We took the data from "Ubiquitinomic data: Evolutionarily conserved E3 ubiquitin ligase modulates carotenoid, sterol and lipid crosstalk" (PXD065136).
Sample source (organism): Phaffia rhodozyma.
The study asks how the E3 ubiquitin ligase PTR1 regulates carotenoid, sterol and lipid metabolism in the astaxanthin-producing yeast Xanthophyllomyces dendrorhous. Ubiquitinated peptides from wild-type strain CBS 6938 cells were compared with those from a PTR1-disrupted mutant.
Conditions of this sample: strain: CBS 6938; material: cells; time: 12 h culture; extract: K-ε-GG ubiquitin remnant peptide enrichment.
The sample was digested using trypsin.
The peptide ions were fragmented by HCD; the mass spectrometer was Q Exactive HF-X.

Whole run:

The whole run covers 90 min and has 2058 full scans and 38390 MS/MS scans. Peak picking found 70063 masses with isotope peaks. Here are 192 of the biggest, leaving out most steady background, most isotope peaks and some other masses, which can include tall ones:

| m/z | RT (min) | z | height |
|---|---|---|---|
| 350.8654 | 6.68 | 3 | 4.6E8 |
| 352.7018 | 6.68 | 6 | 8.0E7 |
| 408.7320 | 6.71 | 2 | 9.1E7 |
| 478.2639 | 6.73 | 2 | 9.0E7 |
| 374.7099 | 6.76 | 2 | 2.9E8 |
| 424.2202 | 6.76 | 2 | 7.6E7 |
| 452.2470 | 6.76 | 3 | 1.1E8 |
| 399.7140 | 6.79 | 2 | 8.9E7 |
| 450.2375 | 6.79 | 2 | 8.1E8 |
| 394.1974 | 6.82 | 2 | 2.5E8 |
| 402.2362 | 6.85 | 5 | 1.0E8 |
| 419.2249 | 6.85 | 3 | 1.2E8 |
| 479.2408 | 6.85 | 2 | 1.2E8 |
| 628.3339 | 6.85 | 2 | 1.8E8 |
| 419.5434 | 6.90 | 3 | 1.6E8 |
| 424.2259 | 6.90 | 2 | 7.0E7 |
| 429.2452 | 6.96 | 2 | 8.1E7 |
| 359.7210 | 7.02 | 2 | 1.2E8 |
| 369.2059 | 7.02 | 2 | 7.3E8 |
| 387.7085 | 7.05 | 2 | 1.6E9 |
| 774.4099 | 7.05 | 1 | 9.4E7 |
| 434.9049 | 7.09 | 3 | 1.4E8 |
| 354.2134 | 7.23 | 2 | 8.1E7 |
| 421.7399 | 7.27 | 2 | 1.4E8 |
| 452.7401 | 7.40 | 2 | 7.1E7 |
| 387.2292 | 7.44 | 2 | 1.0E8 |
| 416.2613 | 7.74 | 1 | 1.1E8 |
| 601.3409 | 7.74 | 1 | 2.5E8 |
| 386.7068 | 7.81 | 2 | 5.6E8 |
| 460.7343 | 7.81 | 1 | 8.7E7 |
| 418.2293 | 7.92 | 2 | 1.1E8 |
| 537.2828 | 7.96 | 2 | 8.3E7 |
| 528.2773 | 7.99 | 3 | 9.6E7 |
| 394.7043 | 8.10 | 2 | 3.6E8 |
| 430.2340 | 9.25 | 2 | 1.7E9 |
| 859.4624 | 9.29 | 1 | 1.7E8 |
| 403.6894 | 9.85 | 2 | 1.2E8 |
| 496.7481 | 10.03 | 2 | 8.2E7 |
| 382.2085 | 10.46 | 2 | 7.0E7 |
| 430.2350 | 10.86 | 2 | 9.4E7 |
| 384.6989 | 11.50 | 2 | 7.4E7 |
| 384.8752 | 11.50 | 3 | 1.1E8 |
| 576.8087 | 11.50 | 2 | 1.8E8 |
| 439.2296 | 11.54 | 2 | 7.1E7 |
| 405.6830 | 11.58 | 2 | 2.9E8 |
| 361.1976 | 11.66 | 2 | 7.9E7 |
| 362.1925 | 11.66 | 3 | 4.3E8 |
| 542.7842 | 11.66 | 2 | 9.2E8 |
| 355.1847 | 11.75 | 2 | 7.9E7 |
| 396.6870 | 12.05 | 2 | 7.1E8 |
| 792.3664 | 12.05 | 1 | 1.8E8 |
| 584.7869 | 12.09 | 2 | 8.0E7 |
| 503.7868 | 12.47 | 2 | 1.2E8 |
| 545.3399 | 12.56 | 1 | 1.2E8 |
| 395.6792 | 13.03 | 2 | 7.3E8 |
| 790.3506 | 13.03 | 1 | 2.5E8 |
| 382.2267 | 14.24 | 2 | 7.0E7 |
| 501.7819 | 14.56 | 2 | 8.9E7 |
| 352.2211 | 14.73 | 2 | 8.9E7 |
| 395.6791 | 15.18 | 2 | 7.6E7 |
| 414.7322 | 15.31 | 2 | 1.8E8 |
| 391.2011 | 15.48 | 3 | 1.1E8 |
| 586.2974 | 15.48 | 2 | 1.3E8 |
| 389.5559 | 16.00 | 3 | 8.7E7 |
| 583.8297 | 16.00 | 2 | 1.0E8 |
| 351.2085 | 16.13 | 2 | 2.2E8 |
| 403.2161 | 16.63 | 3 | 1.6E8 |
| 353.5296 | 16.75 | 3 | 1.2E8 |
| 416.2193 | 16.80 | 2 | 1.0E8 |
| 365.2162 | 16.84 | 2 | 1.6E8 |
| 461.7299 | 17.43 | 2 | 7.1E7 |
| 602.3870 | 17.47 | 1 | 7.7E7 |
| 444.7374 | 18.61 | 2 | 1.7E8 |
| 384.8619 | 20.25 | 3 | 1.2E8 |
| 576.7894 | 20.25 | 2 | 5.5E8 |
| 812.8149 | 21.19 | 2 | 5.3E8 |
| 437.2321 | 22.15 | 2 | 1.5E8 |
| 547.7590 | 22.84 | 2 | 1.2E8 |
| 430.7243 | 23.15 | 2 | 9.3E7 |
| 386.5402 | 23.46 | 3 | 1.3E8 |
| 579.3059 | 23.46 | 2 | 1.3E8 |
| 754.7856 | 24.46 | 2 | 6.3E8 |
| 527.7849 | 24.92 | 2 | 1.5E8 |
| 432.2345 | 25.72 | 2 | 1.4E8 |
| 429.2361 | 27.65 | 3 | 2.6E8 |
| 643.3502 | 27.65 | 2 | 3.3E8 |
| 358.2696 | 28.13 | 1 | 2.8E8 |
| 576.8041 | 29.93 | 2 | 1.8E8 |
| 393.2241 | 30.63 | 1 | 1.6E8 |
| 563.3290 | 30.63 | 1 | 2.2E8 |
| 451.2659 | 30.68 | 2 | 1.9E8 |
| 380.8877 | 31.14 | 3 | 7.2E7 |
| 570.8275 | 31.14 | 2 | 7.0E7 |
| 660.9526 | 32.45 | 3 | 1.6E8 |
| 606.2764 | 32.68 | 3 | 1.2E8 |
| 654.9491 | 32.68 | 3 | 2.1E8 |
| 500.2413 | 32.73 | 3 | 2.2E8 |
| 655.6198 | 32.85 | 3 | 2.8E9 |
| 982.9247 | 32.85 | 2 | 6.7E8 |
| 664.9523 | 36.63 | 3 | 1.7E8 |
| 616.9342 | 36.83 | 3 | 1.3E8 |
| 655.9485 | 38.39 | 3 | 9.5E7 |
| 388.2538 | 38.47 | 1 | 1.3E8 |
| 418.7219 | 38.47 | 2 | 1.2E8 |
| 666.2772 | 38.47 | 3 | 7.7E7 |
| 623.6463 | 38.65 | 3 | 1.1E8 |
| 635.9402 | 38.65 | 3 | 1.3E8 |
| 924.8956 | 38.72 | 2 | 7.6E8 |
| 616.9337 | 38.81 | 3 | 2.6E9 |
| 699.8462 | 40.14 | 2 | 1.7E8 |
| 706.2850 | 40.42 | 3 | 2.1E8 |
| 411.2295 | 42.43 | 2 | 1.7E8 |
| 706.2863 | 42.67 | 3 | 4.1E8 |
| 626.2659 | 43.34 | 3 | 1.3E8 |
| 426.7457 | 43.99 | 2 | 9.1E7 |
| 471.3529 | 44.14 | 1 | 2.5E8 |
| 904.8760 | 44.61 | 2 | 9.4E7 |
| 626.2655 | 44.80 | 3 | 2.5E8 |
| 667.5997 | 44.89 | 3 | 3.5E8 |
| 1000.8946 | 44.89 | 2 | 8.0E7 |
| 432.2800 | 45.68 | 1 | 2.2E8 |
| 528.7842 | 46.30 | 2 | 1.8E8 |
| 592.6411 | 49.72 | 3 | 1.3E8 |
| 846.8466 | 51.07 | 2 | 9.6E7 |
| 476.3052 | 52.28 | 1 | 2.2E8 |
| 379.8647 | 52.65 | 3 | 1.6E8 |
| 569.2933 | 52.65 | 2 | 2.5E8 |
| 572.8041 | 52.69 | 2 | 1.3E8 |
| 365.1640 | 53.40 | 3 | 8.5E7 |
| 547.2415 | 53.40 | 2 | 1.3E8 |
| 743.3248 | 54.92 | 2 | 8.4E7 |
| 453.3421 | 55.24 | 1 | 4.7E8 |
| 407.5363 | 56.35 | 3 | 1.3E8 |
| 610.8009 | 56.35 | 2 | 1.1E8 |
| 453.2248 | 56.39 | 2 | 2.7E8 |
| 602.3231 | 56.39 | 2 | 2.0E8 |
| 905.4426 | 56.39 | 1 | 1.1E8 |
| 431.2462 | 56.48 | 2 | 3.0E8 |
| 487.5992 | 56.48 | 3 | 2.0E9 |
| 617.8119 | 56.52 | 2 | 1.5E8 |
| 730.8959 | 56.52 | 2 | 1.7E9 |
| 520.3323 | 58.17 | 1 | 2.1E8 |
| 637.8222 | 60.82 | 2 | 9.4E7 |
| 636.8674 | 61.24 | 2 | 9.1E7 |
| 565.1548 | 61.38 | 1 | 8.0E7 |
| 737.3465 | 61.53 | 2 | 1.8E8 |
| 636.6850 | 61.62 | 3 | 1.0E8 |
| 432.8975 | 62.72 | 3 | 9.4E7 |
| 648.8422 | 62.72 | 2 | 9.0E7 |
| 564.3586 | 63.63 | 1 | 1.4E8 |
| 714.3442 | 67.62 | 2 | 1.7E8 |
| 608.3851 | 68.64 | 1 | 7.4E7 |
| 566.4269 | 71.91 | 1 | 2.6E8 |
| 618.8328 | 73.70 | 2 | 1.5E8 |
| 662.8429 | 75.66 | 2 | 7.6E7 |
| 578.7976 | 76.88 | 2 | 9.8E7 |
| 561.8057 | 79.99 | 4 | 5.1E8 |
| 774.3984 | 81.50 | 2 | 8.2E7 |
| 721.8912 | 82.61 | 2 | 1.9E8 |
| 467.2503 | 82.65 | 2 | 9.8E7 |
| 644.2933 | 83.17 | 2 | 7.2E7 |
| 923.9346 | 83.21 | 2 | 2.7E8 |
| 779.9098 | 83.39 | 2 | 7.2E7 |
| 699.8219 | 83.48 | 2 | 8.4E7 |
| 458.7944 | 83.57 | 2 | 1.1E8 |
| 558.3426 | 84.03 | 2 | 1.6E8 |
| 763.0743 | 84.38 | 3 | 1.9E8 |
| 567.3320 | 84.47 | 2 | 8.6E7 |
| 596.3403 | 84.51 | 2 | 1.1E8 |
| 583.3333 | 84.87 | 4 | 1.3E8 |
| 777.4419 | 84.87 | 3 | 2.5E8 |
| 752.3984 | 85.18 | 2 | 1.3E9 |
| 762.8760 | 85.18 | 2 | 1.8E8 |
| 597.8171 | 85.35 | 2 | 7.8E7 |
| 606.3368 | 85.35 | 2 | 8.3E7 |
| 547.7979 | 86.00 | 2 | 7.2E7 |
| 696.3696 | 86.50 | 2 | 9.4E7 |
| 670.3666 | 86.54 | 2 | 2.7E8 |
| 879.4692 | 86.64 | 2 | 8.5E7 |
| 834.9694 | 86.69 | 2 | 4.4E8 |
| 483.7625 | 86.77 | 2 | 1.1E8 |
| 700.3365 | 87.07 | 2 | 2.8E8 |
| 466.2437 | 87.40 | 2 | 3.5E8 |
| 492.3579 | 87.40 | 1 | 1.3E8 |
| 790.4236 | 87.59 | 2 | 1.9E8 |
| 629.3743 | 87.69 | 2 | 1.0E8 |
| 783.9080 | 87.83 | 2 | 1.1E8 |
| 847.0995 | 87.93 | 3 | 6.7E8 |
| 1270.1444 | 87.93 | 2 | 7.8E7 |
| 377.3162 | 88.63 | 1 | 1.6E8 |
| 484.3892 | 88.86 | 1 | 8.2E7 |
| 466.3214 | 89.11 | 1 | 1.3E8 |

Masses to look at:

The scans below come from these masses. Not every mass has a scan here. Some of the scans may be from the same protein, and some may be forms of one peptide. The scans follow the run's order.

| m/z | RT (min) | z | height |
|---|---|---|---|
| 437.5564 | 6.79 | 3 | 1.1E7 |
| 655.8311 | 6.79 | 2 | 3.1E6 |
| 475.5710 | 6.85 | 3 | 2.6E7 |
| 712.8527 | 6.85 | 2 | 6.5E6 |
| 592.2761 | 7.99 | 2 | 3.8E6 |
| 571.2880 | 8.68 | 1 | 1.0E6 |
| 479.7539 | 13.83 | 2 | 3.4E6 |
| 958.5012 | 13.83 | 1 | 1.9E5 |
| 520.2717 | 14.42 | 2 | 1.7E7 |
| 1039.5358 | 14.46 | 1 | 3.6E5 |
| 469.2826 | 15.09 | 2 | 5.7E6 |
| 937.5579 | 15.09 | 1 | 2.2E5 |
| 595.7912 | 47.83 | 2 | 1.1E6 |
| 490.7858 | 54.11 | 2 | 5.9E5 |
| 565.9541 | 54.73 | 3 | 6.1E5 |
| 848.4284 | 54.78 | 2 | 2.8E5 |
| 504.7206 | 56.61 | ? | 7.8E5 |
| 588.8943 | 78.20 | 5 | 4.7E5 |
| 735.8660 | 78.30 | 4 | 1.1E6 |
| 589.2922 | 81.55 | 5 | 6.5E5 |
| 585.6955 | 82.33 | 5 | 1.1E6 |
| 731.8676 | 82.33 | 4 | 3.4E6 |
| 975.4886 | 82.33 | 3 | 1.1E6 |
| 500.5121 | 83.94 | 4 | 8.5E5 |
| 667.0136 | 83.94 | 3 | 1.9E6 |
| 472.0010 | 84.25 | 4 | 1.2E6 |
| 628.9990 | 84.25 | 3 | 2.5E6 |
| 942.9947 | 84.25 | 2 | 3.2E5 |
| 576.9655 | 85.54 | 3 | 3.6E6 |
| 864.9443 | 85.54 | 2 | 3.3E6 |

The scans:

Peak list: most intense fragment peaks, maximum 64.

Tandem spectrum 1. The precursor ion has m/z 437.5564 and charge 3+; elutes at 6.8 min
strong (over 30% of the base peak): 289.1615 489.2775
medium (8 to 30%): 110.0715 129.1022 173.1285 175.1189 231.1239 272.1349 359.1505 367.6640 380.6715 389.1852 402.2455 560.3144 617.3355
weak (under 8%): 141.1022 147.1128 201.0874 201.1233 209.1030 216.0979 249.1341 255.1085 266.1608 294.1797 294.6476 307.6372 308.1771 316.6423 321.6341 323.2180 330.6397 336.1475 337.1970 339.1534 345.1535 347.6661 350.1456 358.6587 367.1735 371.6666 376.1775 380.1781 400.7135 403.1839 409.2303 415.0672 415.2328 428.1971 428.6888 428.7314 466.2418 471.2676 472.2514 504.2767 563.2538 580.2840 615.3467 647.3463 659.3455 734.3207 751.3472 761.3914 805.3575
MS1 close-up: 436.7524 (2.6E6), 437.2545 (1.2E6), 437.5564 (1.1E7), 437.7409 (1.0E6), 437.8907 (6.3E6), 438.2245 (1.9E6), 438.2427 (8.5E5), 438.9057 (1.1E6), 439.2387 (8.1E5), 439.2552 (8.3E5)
Leading candidate: KHAENNGASINR
Estimated probability: 99%
Peak identities: {"y1": 175.1189, "y2": 289.1615, "y3": 402.2455, "y4": 489.2775, "y5": 560.3144, "y6": 617.3355, "b2": 266.1608, "b3": 337.1970, "b4": 466.2418, "b5": 580.2840, "b6++": 347.6661, "b7": 751.3472, "b7++": 376.1775, "y2-NH3": 272.1349, "y4-H2O": 471.2676, "y4-NH3": 472.2514, "b2-NH3": 249.1341, "b5-NH3": 563.2538, "b6-NH3++": 339.1534, "b7-NH3": 734.3207, "b7-H2O++": 367.1735, "b7-NH3++": 367.6640, "b8-NH3": 805.3575, "b8-NH3++": 403.1839, "SI-CO internal": 173.1285, "AE internal": 201.0874, "SI internal": 201.1233, "HA internal": 209.1030, "GAS internal": 216.0979, "Imm-H": 110.0715}

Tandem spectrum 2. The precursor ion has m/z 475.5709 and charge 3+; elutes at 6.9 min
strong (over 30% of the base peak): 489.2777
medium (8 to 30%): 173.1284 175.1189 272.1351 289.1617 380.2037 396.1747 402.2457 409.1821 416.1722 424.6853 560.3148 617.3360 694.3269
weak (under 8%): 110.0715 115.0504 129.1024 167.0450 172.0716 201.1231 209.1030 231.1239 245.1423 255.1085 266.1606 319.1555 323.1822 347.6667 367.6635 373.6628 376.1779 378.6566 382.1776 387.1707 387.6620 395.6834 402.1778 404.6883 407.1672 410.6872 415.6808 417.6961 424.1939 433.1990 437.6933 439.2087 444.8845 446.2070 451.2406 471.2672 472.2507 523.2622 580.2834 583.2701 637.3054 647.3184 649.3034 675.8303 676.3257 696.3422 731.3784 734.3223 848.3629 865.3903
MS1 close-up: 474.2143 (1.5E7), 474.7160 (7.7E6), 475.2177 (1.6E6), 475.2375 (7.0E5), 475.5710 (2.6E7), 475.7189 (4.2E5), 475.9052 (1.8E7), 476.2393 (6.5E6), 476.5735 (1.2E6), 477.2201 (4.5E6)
Against scan 1, this peptide measures about 114.04 Da heavier. Shared peaks include scan 1's y1, y2, y3, y4, y5 and y6. Moved by the same mass, divided by the ion's charge: scan 1's b2 to 380.2037, b3 to 451.2406, b4 to 580.2834, b5 to 694.3269, b6++ to 404.6883.
Leading candidate: K(gg)HAENNGASINR
Estimated probability: 99%
Peak identities: {"y1": 175.1189, "y2": 289.1617, "y3": 402.2457, "y4": 489.2777, "y4++": 245.1423, "y5": 560.3148, "y6": 617.3360, "y7": 731.3784, "b2": 380.2037, "b3": 451.2406, "b4": 580.2834, "b5": 694.3269, "b5++": 347.6667, "b6++": 404.6883, "b7": 865.3903, "b7++": 433.1990, "y2-NH3": 272.1351, "y4-H2O": 471.2672, "y4-NH3": 472.2507, "y11-NH3++": 583.2701, "b6-H2O++": 395.6834, "b6-NH3++": 396.1747, "b7-NH3": 848.3629, "b7-H2O++": 424.1939, "b7-NH3++": 424.6853, "NG internal": 172.0716, "SI-CO internal": 173.1284, "SI internal": 201.1231, "HA internal": 209.1030, "Imm-H": 110.0715}

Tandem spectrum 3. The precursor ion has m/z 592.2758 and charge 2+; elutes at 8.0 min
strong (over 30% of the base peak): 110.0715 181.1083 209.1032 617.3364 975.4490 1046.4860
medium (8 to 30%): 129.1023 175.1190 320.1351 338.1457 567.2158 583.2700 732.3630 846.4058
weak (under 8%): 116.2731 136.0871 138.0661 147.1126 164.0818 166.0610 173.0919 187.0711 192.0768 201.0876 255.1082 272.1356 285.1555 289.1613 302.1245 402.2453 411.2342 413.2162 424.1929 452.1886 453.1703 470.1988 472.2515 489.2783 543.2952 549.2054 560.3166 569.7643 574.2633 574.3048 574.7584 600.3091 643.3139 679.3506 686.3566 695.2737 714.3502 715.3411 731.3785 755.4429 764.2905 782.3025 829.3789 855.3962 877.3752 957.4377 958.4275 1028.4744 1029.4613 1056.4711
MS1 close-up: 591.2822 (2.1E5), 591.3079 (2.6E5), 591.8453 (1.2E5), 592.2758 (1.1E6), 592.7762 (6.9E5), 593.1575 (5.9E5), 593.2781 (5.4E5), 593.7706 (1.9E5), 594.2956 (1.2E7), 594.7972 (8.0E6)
Compared with scan 1, this peptide measures about 127.11 Da lighter. Shared peaks include that scan's y1, y2, y3, y4, y5 and y6.
Leading candidate: HAENN(deam)GASINR
Estimated probability: 99%
Peak identities: {"y1": 175.1190, "y2": 289.1613, "y3": 402.2453, "y4": 489.2783, "y5": 560.3166, "y6": 617.3364, "y7": 732.3630, "y8": 846.4058, "y9": 975.4490, "y10": 1046.4860, "b2": 209.1032, "b3": 338.1457, "b4": 452.1886, "b5": 567.2158, "b7": 695.2737, "b8": 782.3025, "y2-NH3": 272.1356, "y4-NH3": 472.2515, "y6-NH3": 600.3091, "y7-H2O": 714.3502, "y7-NH3": 715.3411, "y8-NH3": 829.3789, "y9-H2O": 957.4377, "y9-NH3": 958.4275, "y10-H2O": 1028.4744, "y10-NH3": 1029.4613, "b3-H2O": 320.1351, "b5-H2O": 549.2054, "b8-H2O": 764.2905, "b9-H2O": 877.3752, "a2": 181.1083, "a4": 424.1929, "precursor-H2O++": 583.2700, "AE-CO internal": 173.0919, "AE internal": 201.0876, "Imm-H": 110.0715}

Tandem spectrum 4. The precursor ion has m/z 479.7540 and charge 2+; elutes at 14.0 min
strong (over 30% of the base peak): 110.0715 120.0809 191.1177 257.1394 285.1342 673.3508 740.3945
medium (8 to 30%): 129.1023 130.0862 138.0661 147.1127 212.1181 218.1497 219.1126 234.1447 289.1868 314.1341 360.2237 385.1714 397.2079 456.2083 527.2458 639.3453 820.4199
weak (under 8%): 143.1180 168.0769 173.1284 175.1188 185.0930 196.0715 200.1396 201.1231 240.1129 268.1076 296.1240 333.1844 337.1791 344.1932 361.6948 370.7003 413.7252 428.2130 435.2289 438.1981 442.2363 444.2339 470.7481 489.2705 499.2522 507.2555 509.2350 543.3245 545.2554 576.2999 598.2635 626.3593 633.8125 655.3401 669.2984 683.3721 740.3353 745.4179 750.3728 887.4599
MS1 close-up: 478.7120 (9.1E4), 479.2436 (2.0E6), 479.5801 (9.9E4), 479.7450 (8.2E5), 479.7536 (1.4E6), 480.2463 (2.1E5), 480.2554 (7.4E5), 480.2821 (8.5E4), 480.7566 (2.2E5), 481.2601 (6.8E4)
Leading candidate: AFTK(gg)YSK
Estimated probability: 99%
Peak identities: {"y1": 147.1127, "y2": 234.1447, "y3": 397.2079, "y4": 639.3453, "y5": 740.3945, "y5++": 370.7003, "y6": 887.4599, "y6++": 444.2339, "b2": 219.1126, "y1-H2O": 129.1023, "y1-NH3": 130.0862, "y5-H2O++": 361.6948, "y6-H2O++": 435.2289, "a2": 191.1177, "precursor-H2O++": 470.7481, "TK(gg)Y internal": 507.2555, "Imm-F": 120.0809}
Probable second peptide in the scan: HFPSEAAAK/2 at m/z 479.24, with y2 218.1497, b2 285.1342, y3 289.1868, y4 360.2237, y6 576.2999, b5 598.2635, b6 669.2984, y7 673.3508, b7 740.3353, y8 820.4199

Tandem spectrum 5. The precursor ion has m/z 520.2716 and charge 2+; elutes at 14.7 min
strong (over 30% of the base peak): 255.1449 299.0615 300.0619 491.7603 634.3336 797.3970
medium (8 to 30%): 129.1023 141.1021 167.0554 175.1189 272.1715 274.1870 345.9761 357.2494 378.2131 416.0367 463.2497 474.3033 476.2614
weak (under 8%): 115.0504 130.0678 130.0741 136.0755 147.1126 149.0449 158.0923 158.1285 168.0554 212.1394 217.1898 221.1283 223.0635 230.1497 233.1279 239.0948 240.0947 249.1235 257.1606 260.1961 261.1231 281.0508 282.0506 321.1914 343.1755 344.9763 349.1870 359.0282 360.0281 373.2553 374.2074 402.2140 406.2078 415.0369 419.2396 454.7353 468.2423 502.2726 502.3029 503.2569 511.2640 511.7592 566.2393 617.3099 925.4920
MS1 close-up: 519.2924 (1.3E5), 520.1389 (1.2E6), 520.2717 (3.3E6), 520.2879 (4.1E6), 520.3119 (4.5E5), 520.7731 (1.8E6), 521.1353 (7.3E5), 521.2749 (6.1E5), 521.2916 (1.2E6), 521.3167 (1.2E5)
Leading candidate: K(gg)YC(cam)TVVR
Estimated probability: 99%
Peak identities: {"y1": 175.1189, "y2": 274.1870, "y3": 373.2553, "y4": 474.3033, "y5": 634.3336, "y6": 797.3970, "b2": 406.2078, "b3": 566.2393, "y1-NH3": 158.0923, "y2-NH3": 257.1606, "y5-NH3": 617.3099, "a2": 378.2131, "precursor-H2O++": 511.2640, "precursor-NH3++": 511.7592, "Imm-Y": 136.0755}

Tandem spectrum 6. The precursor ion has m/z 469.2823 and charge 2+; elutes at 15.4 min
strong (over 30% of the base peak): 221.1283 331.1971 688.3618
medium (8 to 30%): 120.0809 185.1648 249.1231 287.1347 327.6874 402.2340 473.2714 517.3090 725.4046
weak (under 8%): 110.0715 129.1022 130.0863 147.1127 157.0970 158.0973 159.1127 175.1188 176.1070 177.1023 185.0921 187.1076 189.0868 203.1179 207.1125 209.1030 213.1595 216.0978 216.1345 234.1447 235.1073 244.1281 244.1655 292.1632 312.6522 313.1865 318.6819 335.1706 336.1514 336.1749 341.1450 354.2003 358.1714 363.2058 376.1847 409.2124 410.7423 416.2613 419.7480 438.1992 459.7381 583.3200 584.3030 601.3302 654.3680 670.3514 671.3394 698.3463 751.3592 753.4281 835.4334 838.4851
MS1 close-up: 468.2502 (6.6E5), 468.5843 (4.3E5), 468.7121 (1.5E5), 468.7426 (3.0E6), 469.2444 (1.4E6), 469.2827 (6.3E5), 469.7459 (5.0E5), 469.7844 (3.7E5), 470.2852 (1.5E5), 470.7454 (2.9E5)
Leading candidate: VLAHTQIR
Estimated probability: 99%
Peak identities: {"y1": 175.1188, "y3": 416.2613, "y4": 517.3090, "y5": 654.3680, "y5++": 327.6874, "y6": 725.4046, "y6++": 363.2058, "y7": 838.4851, "y7++": 419.7480, "b2": 213.1595, "y5-H2O++": 318.6819, "y6-H2O++": 354.2003, "y7-H2O++": 410.7423, "a2": 185.1648, "Imm-H": 110.0715}
Probable second peptide in the scan: TFSQAAPSK/2 at m/z 468.74, with y1 147.1127, y2 234.1447, b2 249.1231, y3 331.1971, y4 402.2340, y5 473.2714, y6 601.3302, y7 688.3618, y8 835.4334

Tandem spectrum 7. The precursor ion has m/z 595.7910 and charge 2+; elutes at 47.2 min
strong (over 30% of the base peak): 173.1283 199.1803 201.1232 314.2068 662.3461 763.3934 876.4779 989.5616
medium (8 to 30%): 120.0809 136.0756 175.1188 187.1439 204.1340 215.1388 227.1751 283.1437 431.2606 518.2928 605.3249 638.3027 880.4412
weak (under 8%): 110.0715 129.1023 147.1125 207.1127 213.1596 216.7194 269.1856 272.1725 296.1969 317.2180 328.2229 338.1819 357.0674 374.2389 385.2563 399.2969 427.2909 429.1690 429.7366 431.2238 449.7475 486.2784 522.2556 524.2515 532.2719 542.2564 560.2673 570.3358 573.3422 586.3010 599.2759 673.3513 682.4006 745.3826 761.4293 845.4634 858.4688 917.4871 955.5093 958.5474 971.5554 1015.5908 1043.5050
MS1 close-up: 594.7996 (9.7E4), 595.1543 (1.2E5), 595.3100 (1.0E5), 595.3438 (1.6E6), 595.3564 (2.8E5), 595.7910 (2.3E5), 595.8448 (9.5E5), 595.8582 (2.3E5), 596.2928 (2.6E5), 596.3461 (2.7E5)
Leading candidate: FYK(gg)NWYR
Estimated probability: 90%
Peak identities: {"y1": 175.1188, "y2": 338.1819, "y4": 638.3027, "y5": 880.4412, "y6": 1043.5050, "y6++": 522.2556, "a2": 283.1437, "Imm-F": 120.0809, "Imm-Y": 136.0756}
Probable second peptide in the scan: TVLITGSSGGIGK/2 at m/z 595.34, with y1 147.1125, b2 201.1232, y2 204.1340, b3 314.2068, y3 317.2180, y4 374.2389, b4 427.2909, y5 431.2606, y6 518.2928, y7 605.3249, y8 662.3461, y9 763.3934, y10 876.4779, y11 989.5616

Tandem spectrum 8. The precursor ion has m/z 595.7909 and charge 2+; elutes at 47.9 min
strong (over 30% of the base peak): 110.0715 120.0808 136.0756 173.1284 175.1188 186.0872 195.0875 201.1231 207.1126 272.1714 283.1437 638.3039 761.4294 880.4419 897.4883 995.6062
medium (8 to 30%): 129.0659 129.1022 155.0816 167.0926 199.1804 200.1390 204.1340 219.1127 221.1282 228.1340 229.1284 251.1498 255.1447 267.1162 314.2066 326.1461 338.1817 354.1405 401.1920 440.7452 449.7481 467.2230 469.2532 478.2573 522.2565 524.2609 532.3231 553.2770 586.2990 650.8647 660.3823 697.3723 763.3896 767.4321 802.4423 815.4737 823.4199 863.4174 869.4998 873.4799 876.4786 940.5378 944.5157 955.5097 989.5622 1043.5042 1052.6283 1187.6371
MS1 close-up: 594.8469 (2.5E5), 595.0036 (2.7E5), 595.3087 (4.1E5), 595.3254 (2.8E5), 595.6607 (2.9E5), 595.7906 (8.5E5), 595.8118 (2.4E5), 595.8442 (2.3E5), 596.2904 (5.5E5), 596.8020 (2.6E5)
Same precursor as scan 7. The peaks in common include scan 7's y1, y2, y4, y5, y6 and y6++.
Leading candidate: FYK(gg)NWYR
Estimated probability: 99%
Peak identities: {"y1": 175.1188, "y2": 338.1817, "y3": 524.2609, "y4": 638.3039, "y5": 880.4419, "y6": 1043.5042, "y6++": 522.2565, "b3": 553.2770, "y5-NH3": 863.4174, "a2": 283.1437, "Imm-F": 120.0808, "Imm-Y": 136.0756}
Probable second peptide in the scan: TVLITGSSGGIGK/2 at m/z 595.34, with b2 201.1231, y2 204.1340, b3 314.2066, y9 763.3896, y10 876.4786, y11 989.5622

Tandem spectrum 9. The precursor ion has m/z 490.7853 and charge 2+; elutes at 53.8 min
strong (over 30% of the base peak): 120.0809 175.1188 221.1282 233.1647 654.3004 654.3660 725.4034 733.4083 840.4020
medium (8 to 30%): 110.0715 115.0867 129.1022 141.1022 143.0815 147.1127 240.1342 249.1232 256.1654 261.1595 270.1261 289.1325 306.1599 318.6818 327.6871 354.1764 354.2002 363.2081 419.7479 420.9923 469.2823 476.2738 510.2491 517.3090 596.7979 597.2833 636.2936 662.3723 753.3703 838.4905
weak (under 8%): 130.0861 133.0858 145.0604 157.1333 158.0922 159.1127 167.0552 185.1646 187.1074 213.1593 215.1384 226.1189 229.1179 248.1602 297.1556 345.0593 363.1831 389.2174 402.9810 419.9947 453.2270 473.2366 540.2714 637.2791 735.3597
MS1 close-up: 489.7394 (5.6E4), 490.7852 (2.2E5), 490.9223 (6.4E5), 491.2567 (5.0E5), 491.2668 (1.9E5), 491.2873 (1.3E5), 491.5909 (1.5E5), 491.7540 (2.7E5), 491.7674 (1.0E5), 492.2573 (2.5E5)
Against scan 6, this peptide measures about 43.01 Da heavier. The peaks in common include that scan's y1, y4, y5, y5++, y6, y6++, y7 and y7++. Moved by the same mass: that scan's b2 to 256.1654.
Leading candidate: (carb)-VLAHTQIR
Estimated probability: 85%
Competing matches: anything else (15%)
Peak identities: {"y1": 175.1188, "y4": 517.3090, "y5": 654.3660, "y5++": 327.6871, "y6": 725.4034, "y6++": 363.2081, "y7": 838.4905, "y7++": 419.7479, "b1": 143.0815, "b2": 256.1654, "y1-NH3": 158.0922, "y5-H2O++": 318.6818, "y6-H2O++": 354.2002, "a1": 115.0867, "Imm-H": 110.0715}

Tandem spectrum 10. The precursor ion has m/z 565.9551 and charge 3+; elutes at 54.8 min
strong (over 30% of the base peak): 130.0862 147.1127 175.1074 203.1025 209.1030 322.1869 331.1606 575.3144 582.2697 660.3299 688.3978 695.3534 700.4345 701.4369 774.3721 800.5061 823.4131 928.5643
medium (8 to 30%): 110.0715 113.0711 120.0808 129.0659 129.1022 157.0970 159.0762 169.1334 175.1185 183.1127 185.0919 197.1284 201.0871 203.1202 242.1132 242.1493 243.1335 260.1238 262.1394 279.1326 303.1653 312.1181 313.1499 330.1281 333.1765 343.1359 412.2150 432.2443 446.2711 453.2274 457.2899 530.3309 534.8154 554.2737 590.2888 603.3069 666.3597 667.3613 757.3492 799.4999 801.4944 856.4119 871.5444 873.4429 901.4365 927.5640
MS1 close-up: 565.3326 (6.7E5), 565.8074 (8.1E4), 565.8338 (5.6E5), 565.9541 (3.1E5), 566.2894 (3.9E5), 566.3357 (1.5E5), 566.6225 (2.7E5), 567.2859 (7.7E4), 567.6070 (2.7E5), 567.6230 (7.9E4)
Leading candidate: AHLMEIQVNGGNVADK
Estimated probability: 99%
Peak identities: {"y1": 147.1127, "y2": 262.1394, "y3": 333.1765, "y4": 432.2443, "y6": 603.3069, "y7": 660.3299, "y8": 774.3721, "y9": 873.4429, "b2": 209.1030, "b3": 322.1869, "b4": 453.2274, "b5": 582.2697, "b6": 695.3534, "b7": 823.4131, "y1-H2O": 129.1022, "y1-NH3": 130.0862, "y8-NH3": 757.3492, "y9-NH3": 856.4119, "a5": 554.2737, "a6": 667.3613, "NGGN internal": 343.1359, "Imm-H": 110.0715}

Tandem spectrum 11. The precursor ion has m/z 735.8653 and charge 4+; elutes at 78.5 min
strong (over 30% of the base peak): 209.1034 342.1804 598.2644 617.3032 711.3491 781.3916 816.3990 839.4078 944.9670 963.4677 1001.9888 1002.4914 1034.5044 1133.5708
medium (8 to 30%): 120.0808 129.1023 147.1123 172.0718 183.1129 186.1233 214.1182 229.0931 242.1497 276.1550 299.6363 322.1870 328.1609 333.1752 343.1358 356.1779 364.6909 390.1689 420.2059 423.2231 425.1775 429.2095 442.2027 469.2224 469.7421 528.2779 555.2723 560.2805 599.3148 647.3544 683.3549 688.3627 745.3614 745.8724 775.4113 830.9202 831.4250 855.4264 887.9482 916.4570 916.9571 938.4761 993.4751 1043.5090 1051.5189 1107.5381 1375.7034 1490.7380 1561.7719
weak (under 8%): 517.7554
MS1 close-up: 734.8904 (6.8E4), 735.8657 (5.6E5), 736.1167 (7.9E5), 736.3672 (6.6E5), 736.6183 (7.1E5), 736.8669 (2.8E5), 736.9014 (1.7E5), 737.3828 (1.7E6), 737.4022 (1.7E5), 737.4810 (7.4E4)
Against scan 10, this peptide measures about 1244.59 Da heavier. Recurring here: that scan's b2, b3 and y1.
Leading candidate: AHLM(ox)EIQVNGGNVADK(gg)VAFAQGHFEK
Estimated probability: 99%
Peak identities: {"y1": 147.1123, "y2": 276.1550, "y3": 423.2231, "y4": 560.2805, "y5": 617.3032, "y6": 745.3614, "y7": 816.3990, "y8": 963.4677, "y9": 1034.5044, "y9++": 517.7554, "y10": 1133.5708, "y11": 1375.7034, "y11++": 688.3627, "y12": 1490.7380, "y12++": 745.8724, "y13": 1561.7719, "y13++": 781.3916, "y14++": 830.9202, "y15++": 887.9482, "y16++": 916.4570, "y17++": 944.9670, "y18++": 1001.9888, "y19++": 1051.5189, "b2": 209.1034, "b3": 322.1870, "b4": 469.2224, "b5": 598.2644, "b5++": 299.6363, "b6": 711.3491, "b6++": 356.1779, "b7": 839.4078, "b7++": 420.2059, "b8": 938.4761, "b8++": 469.7421, "b10++": 555.2723, "y1-H2O": 129.1023, "y18-NH3++": 993.4751, "b6-CH4SO": 647.3544, "b7-CH4SO": 775.4113, "a6": 683.3549, "NG internal": 172.0718, "VN-CO internal": 186.1233, "VN internal": 214.1182, "NGG internal": 229.0931, "IQ internal": 242.1497, "VNGG internal": 328.1609, "NGGN internal": 343.1358, "LM(ox)E internal": 390.1689, "ADK(gg) internal": 429.2095, "VADK(gg) internal": 528.2779, "Imm-F": 120.0808, "y14++ 13C": 831.4250, "y16++ 13C": 916.9571, "y18++ 13C": 1002.4914}

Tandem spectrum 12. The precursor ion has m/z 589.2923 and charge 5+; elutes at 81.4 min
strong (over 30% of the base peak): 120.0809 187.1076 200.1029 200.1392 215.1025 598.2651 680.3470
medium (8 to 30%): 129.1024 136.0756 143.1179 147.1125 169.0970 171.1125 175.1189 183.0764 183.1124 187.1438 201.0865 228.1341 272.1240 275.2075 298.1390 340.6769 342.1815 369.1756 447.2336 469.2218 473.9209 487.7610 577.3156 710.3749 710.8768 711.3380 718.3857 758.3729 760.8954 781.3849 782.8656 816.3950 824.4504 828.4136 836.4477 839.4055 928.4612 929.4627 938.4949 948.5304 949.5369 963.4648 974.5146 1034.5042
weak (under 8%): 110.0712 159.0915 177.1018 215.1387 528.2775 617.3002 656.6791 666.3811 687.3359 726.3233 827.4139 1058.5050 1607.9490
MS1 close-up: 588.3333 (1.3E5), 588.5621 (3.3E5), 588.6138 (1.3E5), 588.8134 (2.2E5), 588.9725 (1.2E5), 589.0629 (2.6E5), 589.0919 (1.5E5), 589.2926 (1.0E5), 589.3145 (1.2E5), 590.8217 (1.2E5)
Leading candidate: AHLM(ox)EIQVN(deam)GGNVADK(gg)VAFAQGHFEK via the M+1 peak
Estimated probability: 75%
Competing matches: AHLM(ox)EIQVNGGN(deam)VADK(gg)VAFAQGHFEK via the M+1 peak (10%)
Peak identities under the best match: {"y1": 147.1125, "y5": 617.3002, "y7": 816.3950, "y8": 963.4648, "y9": 1034.5042, "y13++": 781.3849, "b4": 469.2218, "b5": 598.2651, "b6": 711.3380, "b7": 839.4055, "y1-H2O": 129.1024, "VN(deam)G internal": 272.1240, "VADK(gg) internal": 528.2775, "Imm-H": 110.0712, "Imm-F": 120.0809}

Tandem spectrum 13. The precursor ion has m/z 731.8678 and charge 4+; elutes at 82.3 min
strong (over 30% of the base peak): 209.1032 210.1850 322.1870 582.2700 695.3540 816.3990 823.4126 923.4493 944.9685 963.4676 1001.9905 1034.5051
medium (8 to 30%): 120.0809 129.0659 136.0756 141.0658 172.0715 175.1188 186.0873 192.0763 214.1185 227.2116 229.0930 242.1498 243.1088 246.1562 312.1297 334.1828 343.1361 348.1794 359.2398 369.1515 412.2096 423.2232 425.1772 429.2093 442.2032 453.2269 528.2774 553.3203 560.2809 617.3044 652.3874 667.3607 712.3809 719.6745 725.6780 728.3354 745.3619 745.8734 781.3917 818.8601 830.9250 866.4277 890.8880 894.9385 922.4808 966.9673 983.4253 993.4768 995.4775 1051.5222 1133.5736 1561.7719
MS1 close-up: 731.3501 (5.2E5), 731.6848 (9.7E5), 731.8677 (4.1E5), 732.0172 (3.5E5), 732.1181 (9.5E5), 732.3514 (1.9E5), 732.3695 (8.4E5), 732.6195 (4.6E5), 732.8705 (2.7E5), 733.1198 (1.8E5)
Relative to scan 11, this peptide measures about 15.99 Da lighter. Recurring here: that scan's y10, y12++, y13, y13++, y14++, y17++, y18++ and y19++. Shifted by that mass, divided by the ion's charge: scan 11's b4 to 453.2269, b5 to 582.2700, b6 to 695.3540, b6++ to 348.1794, b7 to 823.4126.
Leading candidate: AHLMEIQVNGGNVADK(gg)VAFAQGHFEK
Estimated probability: 99%
Peak identities: {"y3": 423.2232, "y4": 560.2809, "y5": 617.3044, "y6": 745.3619, "y7": 816.3990, "y8": 963.4676, "y9": 1034.5051, "y10": 1133.5736, "y12++": 745.8734, "y13": 1561.7719, "y13++": 781.3917, "y14++": 830.9250, "y17++": 944.9685, "y18++": 1001.9905, "y19++": 1051.5222, "b2": 209.1032, "b3": 322.1870, "b4": 453.2269, "b5": 582.2700, "b6": 695.3540, "b6++": 348.1794, "b7": 823.4126, "b7++": 412.2096, "b8": 922.4808, "y6-NH3": 728.3354, "y18-NH3++": 993.4768, "a6": 667.3607, "NG internal": 172.0715, "QG internal": 186.0873, "VN internal": 214.1185, "NGG internal": 229.0930, "IQ internal": 242.1498, "NGGN internal": 343.1361, "ADK(gg) internal": 429.2093, "VADK(gg) internal": 528.2774, "Imm-F": 120.0809}

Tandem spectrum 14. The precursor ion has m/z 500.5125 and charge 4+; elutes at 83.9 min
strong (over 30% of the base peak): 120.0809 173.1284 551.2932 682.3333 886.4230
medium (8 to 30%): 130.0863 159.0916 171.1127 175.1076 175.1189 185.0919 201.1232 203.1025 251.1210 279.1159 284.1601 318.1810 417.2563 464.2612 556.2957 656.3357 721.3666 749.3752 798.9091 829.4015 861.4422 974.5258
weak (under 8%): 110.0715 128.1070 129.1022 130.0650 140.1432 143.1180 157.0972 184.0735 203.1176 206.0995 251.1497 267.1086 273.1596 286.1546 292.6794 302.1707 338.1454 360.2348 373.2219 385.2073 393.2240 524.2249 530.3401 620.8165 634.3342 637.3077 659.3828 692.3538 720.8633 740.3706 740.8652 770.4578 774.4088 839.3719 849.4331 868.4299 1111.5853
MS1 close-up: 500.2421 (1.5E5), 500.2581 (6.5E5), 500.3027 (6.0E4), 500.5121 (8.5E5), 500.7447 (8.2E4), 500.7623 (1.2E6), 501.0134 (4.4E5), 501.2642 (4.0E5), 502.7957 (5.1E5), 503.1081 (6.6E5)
Leading candidate: SLTTVWAEHLSDELK(gg)R
Estimated probability: 99%
Peak identities: {"y1": 175.1189, "y2": 417.2563, "y3": 530.3401, "y4": 659.3828, "y5": 774.4088, "y6": 861.4422, "y7": 974.5258, "y8": 1111.5853, "y8++": 556.2957, "y9++": 620.8165, "y10++": 656.3357, "y11++": 749.3752, "y12++": 798.9091, "y13++": 849.4331, "b2": 201.1232, "b3": 302.1707, "y11-H2O++": 740.3706, "y11-NH3++": 740.8652, "b3-H2O": 284.1601, "b4-H2O": 385.2073, "a2": 173.1284, "TT-CO internal": 175.1076, "TT-H2O internal": 185.0919, "TT internal": 203.1025, "HL internal": 251.1497, "EH internal": 267.1086, "VW internal": 286.1546, "AEH internal": 338.1454, "WAEH internal": 524.2249, "Imm-H": 110.0715, "Imm-W": 159.0916}

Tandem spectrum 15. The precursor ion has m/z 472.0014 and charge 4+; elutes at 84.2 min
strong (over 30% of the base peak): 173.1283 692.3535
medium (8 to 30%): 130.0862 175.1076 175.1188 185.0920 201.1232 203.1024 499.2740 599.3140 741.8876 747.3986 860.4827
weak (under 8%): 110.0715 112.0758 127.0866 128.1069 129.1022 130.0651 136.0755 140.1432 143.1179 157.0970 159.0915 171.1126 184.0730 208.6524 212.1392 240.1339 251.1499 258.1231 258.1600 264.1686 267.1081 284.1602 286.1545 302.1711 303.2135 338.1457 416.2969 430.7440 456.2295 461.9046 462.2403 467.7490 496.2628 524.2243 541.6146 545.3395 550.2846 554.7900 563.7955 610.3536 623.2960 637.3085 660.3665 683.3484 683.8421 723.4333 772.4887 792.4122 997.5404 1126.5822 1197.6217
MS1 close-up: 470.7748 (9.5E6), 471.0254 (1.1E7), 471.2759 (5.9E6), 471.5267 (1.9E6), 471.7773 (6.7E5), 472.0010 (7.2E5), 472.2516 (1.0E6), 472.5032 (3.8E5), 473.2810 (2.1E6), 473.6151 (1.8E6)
Compared with scan 14, this peptide measures about 114.04 Da lighter. The peaks in common include scan 14's b2, b3 and y1. Moved by the same mass: that scan's y2 to 303.2135, y3 to 416.2969, y4 to 545.3395, y5 to 660.3665, y6 to 747.3986.
Leading candidate: SLTTVWAEHLSDELKR
Estimated probability: 99%
Peak identities: {"y1": 175.1188, "y2": 303.2135, "y3": 416.2969, "y3++": 208.6524, "y4": 545.3395, "y5": 660.3665, "y6": 747.3986, "y7": 860.4827, "y7++": 430.7440, "y8": 997.5404, "y8++": 499.2740, "y9": 1126.5822, "y9++": 563.7955, "y10": 1197.6217, "y10++": 599.3140, "y11++": 692.3535, "y11+++": 461.9046, "y12++": 741.8876, "y13++": 792.4122, "b2": 201.1232, "b3": 302.1711, "y4-H2O++": 264.1686, "y9-H2O++": 554.7900, "y11-H2O++": 683.3484, "y11-NH3++": 683.8421, "b3-H2O": 284.1602, "a2": 173.1283, "TT-CO internal": 175.1076, "TT-H2O internal": 185.0920, "TT internal": 203.1024, "HL internal": 251.1499, "WA internal": 258.1231, "VW-CO internal": 258.1600, "EH internal": 267.1081, "VW internal": 286.1545, "AEH internal": 338.1457, "WAEH internal": 524.2243, "Imm-H": 110.0715, "Imm-W": 159.0915, "y11+++ 13C": 462.2403}

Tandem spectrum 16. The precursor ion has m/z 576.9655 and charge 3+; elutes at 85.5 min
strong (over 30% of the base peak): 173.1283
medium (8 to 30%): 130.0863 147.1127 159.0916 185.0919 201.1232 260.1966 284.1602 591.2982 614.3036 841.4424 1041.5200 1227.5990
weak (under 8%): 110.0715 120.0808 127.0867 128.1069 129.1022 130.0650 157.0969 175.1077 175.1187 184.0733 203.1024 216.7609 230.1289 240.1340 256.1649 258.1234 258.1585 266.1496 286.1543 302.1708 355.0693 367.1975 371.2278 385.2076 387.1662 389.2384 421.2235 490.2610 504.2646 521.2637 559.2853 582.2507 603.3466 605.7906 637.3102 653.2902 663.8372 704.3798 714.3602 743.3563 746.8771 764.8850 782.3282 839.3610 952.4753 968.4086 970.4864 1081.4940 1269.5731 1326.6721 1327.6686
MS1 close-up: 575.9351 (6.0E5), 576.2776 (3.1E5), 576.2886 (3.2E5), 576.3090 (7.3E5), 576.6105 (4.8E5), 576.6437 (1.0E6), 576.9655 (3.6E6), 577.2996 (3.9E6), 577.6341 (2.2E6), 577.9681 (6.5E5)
Against scan 15, the neutral mass is about 156.10 Da lighter. Recurring here: scan 15's b2 and b3. Moved by the same mass: that scan's y2 to 147.1127 (y1 here), y3 to 260.1966 (y2 here), y4 to 389.2384 (y3 here), y5 to 504.2646 (y4 here), y6 to 591.2982 (y5 here).
Leading candidate: SLTTVWAEHLSDELK
Estimated probability: 99%
Peak identities: {"y1": 147.1127, "y2": 260.1966, "y3": 389.2384, "y4": 504.2646, "y5": 591.2982, "y6": 704.3798, "y7": 841.4424, "y7++": 421.2235, "y8": 970.4864, "y9": 1041.5200, "y9++": 521.2637, "y10": 1227.5990, "y10++": 614.3036, "y11": 1326.6721, "y11++": 663.8372, "y12++": 714.3602, "y13++": 764.8850, "b2": 201.1232, "b3": 302.1708, "y1-H2O": 129.1022, "y1-NH3": 130.0863, "y3-H2O": 371.2278, "y8-H2O": 952.4753, "y10-NH3++": 605.7906, "b3-H2O": 284.1602, "b4-H2O": 385.2076, "a2": 173.1283, "TT-CO internal": 175.1077, "TT-H2O internal": 185.0919, "TT internal": 203.1024, "WA-CO internal": 230.1289, "WA internal": 258.1234, "VW-CO internal": 258.1585, "VW internal": 286.1543, "WAE internal": 387.1662, "Imm-H": 110.0715, "Imm-W": 159.0916, "y11 13C": 1327.6686}

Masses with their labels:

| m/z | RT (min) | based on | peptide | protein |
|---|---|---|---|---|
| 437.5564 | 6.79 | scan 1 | KHAENNGASINR | 60s ribosomal protein l3 (A0A0F7SSD0) |
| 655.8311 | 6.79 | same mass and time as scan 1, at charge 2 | KHAENNGASINR | 60s ribosomal protein l3 (A0A0F7SSD0) |
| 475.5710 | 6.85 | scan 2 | K(gg)HAENNGASINR | 60s ribosomal protein l3 (A0A0F7SSD0) |
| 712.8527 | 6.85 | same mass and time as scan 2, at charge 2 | K(gg)HAENNGASINR | 60s ribosomal protein l3 (A0A0F7SSD0) |
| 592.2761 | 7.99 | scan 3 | HAENN(deam)GASINR | 60s ribosomal protein l3 (A0A0F7SSD0) |
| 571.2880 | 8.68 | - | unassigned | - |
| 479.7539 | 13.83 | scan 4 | AFTK(gg)YSK | 60s ribosomal protein l3 (A0A0F7SSD0) |
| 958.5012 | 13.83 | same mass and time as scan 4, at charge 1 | AFTK(gg)YSK | 60s ribosomal protein l3 (A0A0F7SSD0) |
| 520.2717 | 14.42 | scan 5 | K(gg)YC(cam)TVVR | 60s ribosomal protein l3 (A0A0F7SSD0) |
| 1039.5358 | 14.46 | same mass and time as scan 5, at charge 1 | K(gg)YC(cam)TVVR | 60s ribosomal protein l3 (A0A0F7SSD0) |
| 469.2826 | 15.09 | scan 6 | VLAHTQIR | 60s ribosomal protein l3 (A0A0F7SSD0) |
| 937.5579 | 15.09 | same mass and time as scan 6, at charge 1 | VLAHTQIR | 60s ribosomal protein l3 (A0A0F7SSD0) |
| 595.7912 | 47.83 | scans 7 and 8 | FYK(gg)NWYR | 60s ribosomal protein l3 (A0A0F7SSD0) |
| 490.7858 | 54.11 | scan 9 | (carb)-VLAHTQIR | 60s ribosomal protein l3 (A0A0F7SSD0) |
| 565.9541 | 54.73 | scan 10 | AHLMEIQVNGGNVADK | 60s ribosomal protein l3 (A0A0F7SSD0) |
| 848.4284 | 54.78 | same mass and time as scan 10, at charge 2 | AHLMEIQVNGGNVADK | 60s ribosomal protein l3 (A0A0F7SSD0) |
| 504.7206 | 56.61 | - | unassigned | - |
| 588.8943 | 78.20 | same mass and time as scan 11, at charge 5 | AHLM(ox)EIQVNGGNVADK(gg)VAFAQGHFEK | 60s ribosomal protein l3 (A0A0F7SSD0) |
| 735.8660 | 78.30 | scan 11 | AHLM(ox)EIQVNGGNVADK(gg)VAFAQGHFEK | 60s ribosomal protein l3 (A0A0F7SSD0) |
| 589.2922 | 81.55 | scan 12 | AHLM(ox)EIQVN(deam)GGNVADK(gg)VAFAQGHFEK via the M+1 peak (uncertain) | 60s ribosomal protein l3 (A0A0F7SSD0) |
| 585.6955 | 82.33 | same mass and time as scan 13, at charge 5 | AHLMEIQVNGGNVADK(gg)VAFAQGHFEK | 60s ribosomal protein l3 (A0A0F7SSD0) |
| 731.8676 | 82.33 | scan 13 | AHLMEIQVNGGNVADK(gg)VAFAQGHFEK | 60s ribosomal protein l3 (A0A0F7SSD0) |
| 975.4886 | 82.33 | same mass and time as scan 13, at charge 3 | AHLMEIQVNGGNVADK(gg)VAFAQGHFEK | 60s ribosomal protein l3 (A0A0F7SSD0) |
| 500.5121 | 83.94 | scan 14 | SLTTVWAEHLSDELK(gg)R | 60s ribosomal protein l3 (A0A0F7SSD0) |
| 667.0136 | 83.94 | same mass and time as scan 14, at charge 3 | SLTTVWAEHLSDELK(gg)R | 60s ribosomal protein l3 (A0A0F7SSD0) |
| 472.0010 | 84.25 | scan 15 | SLTTVWAEHLSDELKR | 60s ribosomal protein l3 (A0A0F7SSD0) |
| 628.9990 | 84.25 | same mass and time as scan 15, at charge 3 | SLTTVWAEHLSDELKR | 60s ribosomal protein l3 (A0A0F7SSD0) |
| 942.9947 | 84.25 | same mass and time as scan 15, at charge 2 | SLTTVWAEHLSDELKR | 60s ribosomal protein l3 (A0A0F7SSD0) |
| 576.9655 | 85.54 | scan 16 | SLTTVWAEHLSDELK | 60s ribosomal protein l3 (A0A0F7SSD0) |
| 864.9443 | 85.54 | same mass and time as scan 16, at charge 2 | SLTTVWAEHLSDELK | 60s ribosomal protein l3 (A0A0F7SSD0) |

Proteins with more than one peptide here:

- Scans 1, 2, 3, 4, 5, 6, 7, 8, 9, 10, 11, 12, 13, 14, 15 and 16: 10 peptides of 60s ribosomal protein l3 (A0A0F7SSD0, Phaffia rhodozyma). These scans cover residues 101-116, 118-124, 129-147, 154-168 and 177-202 of its 388 residues.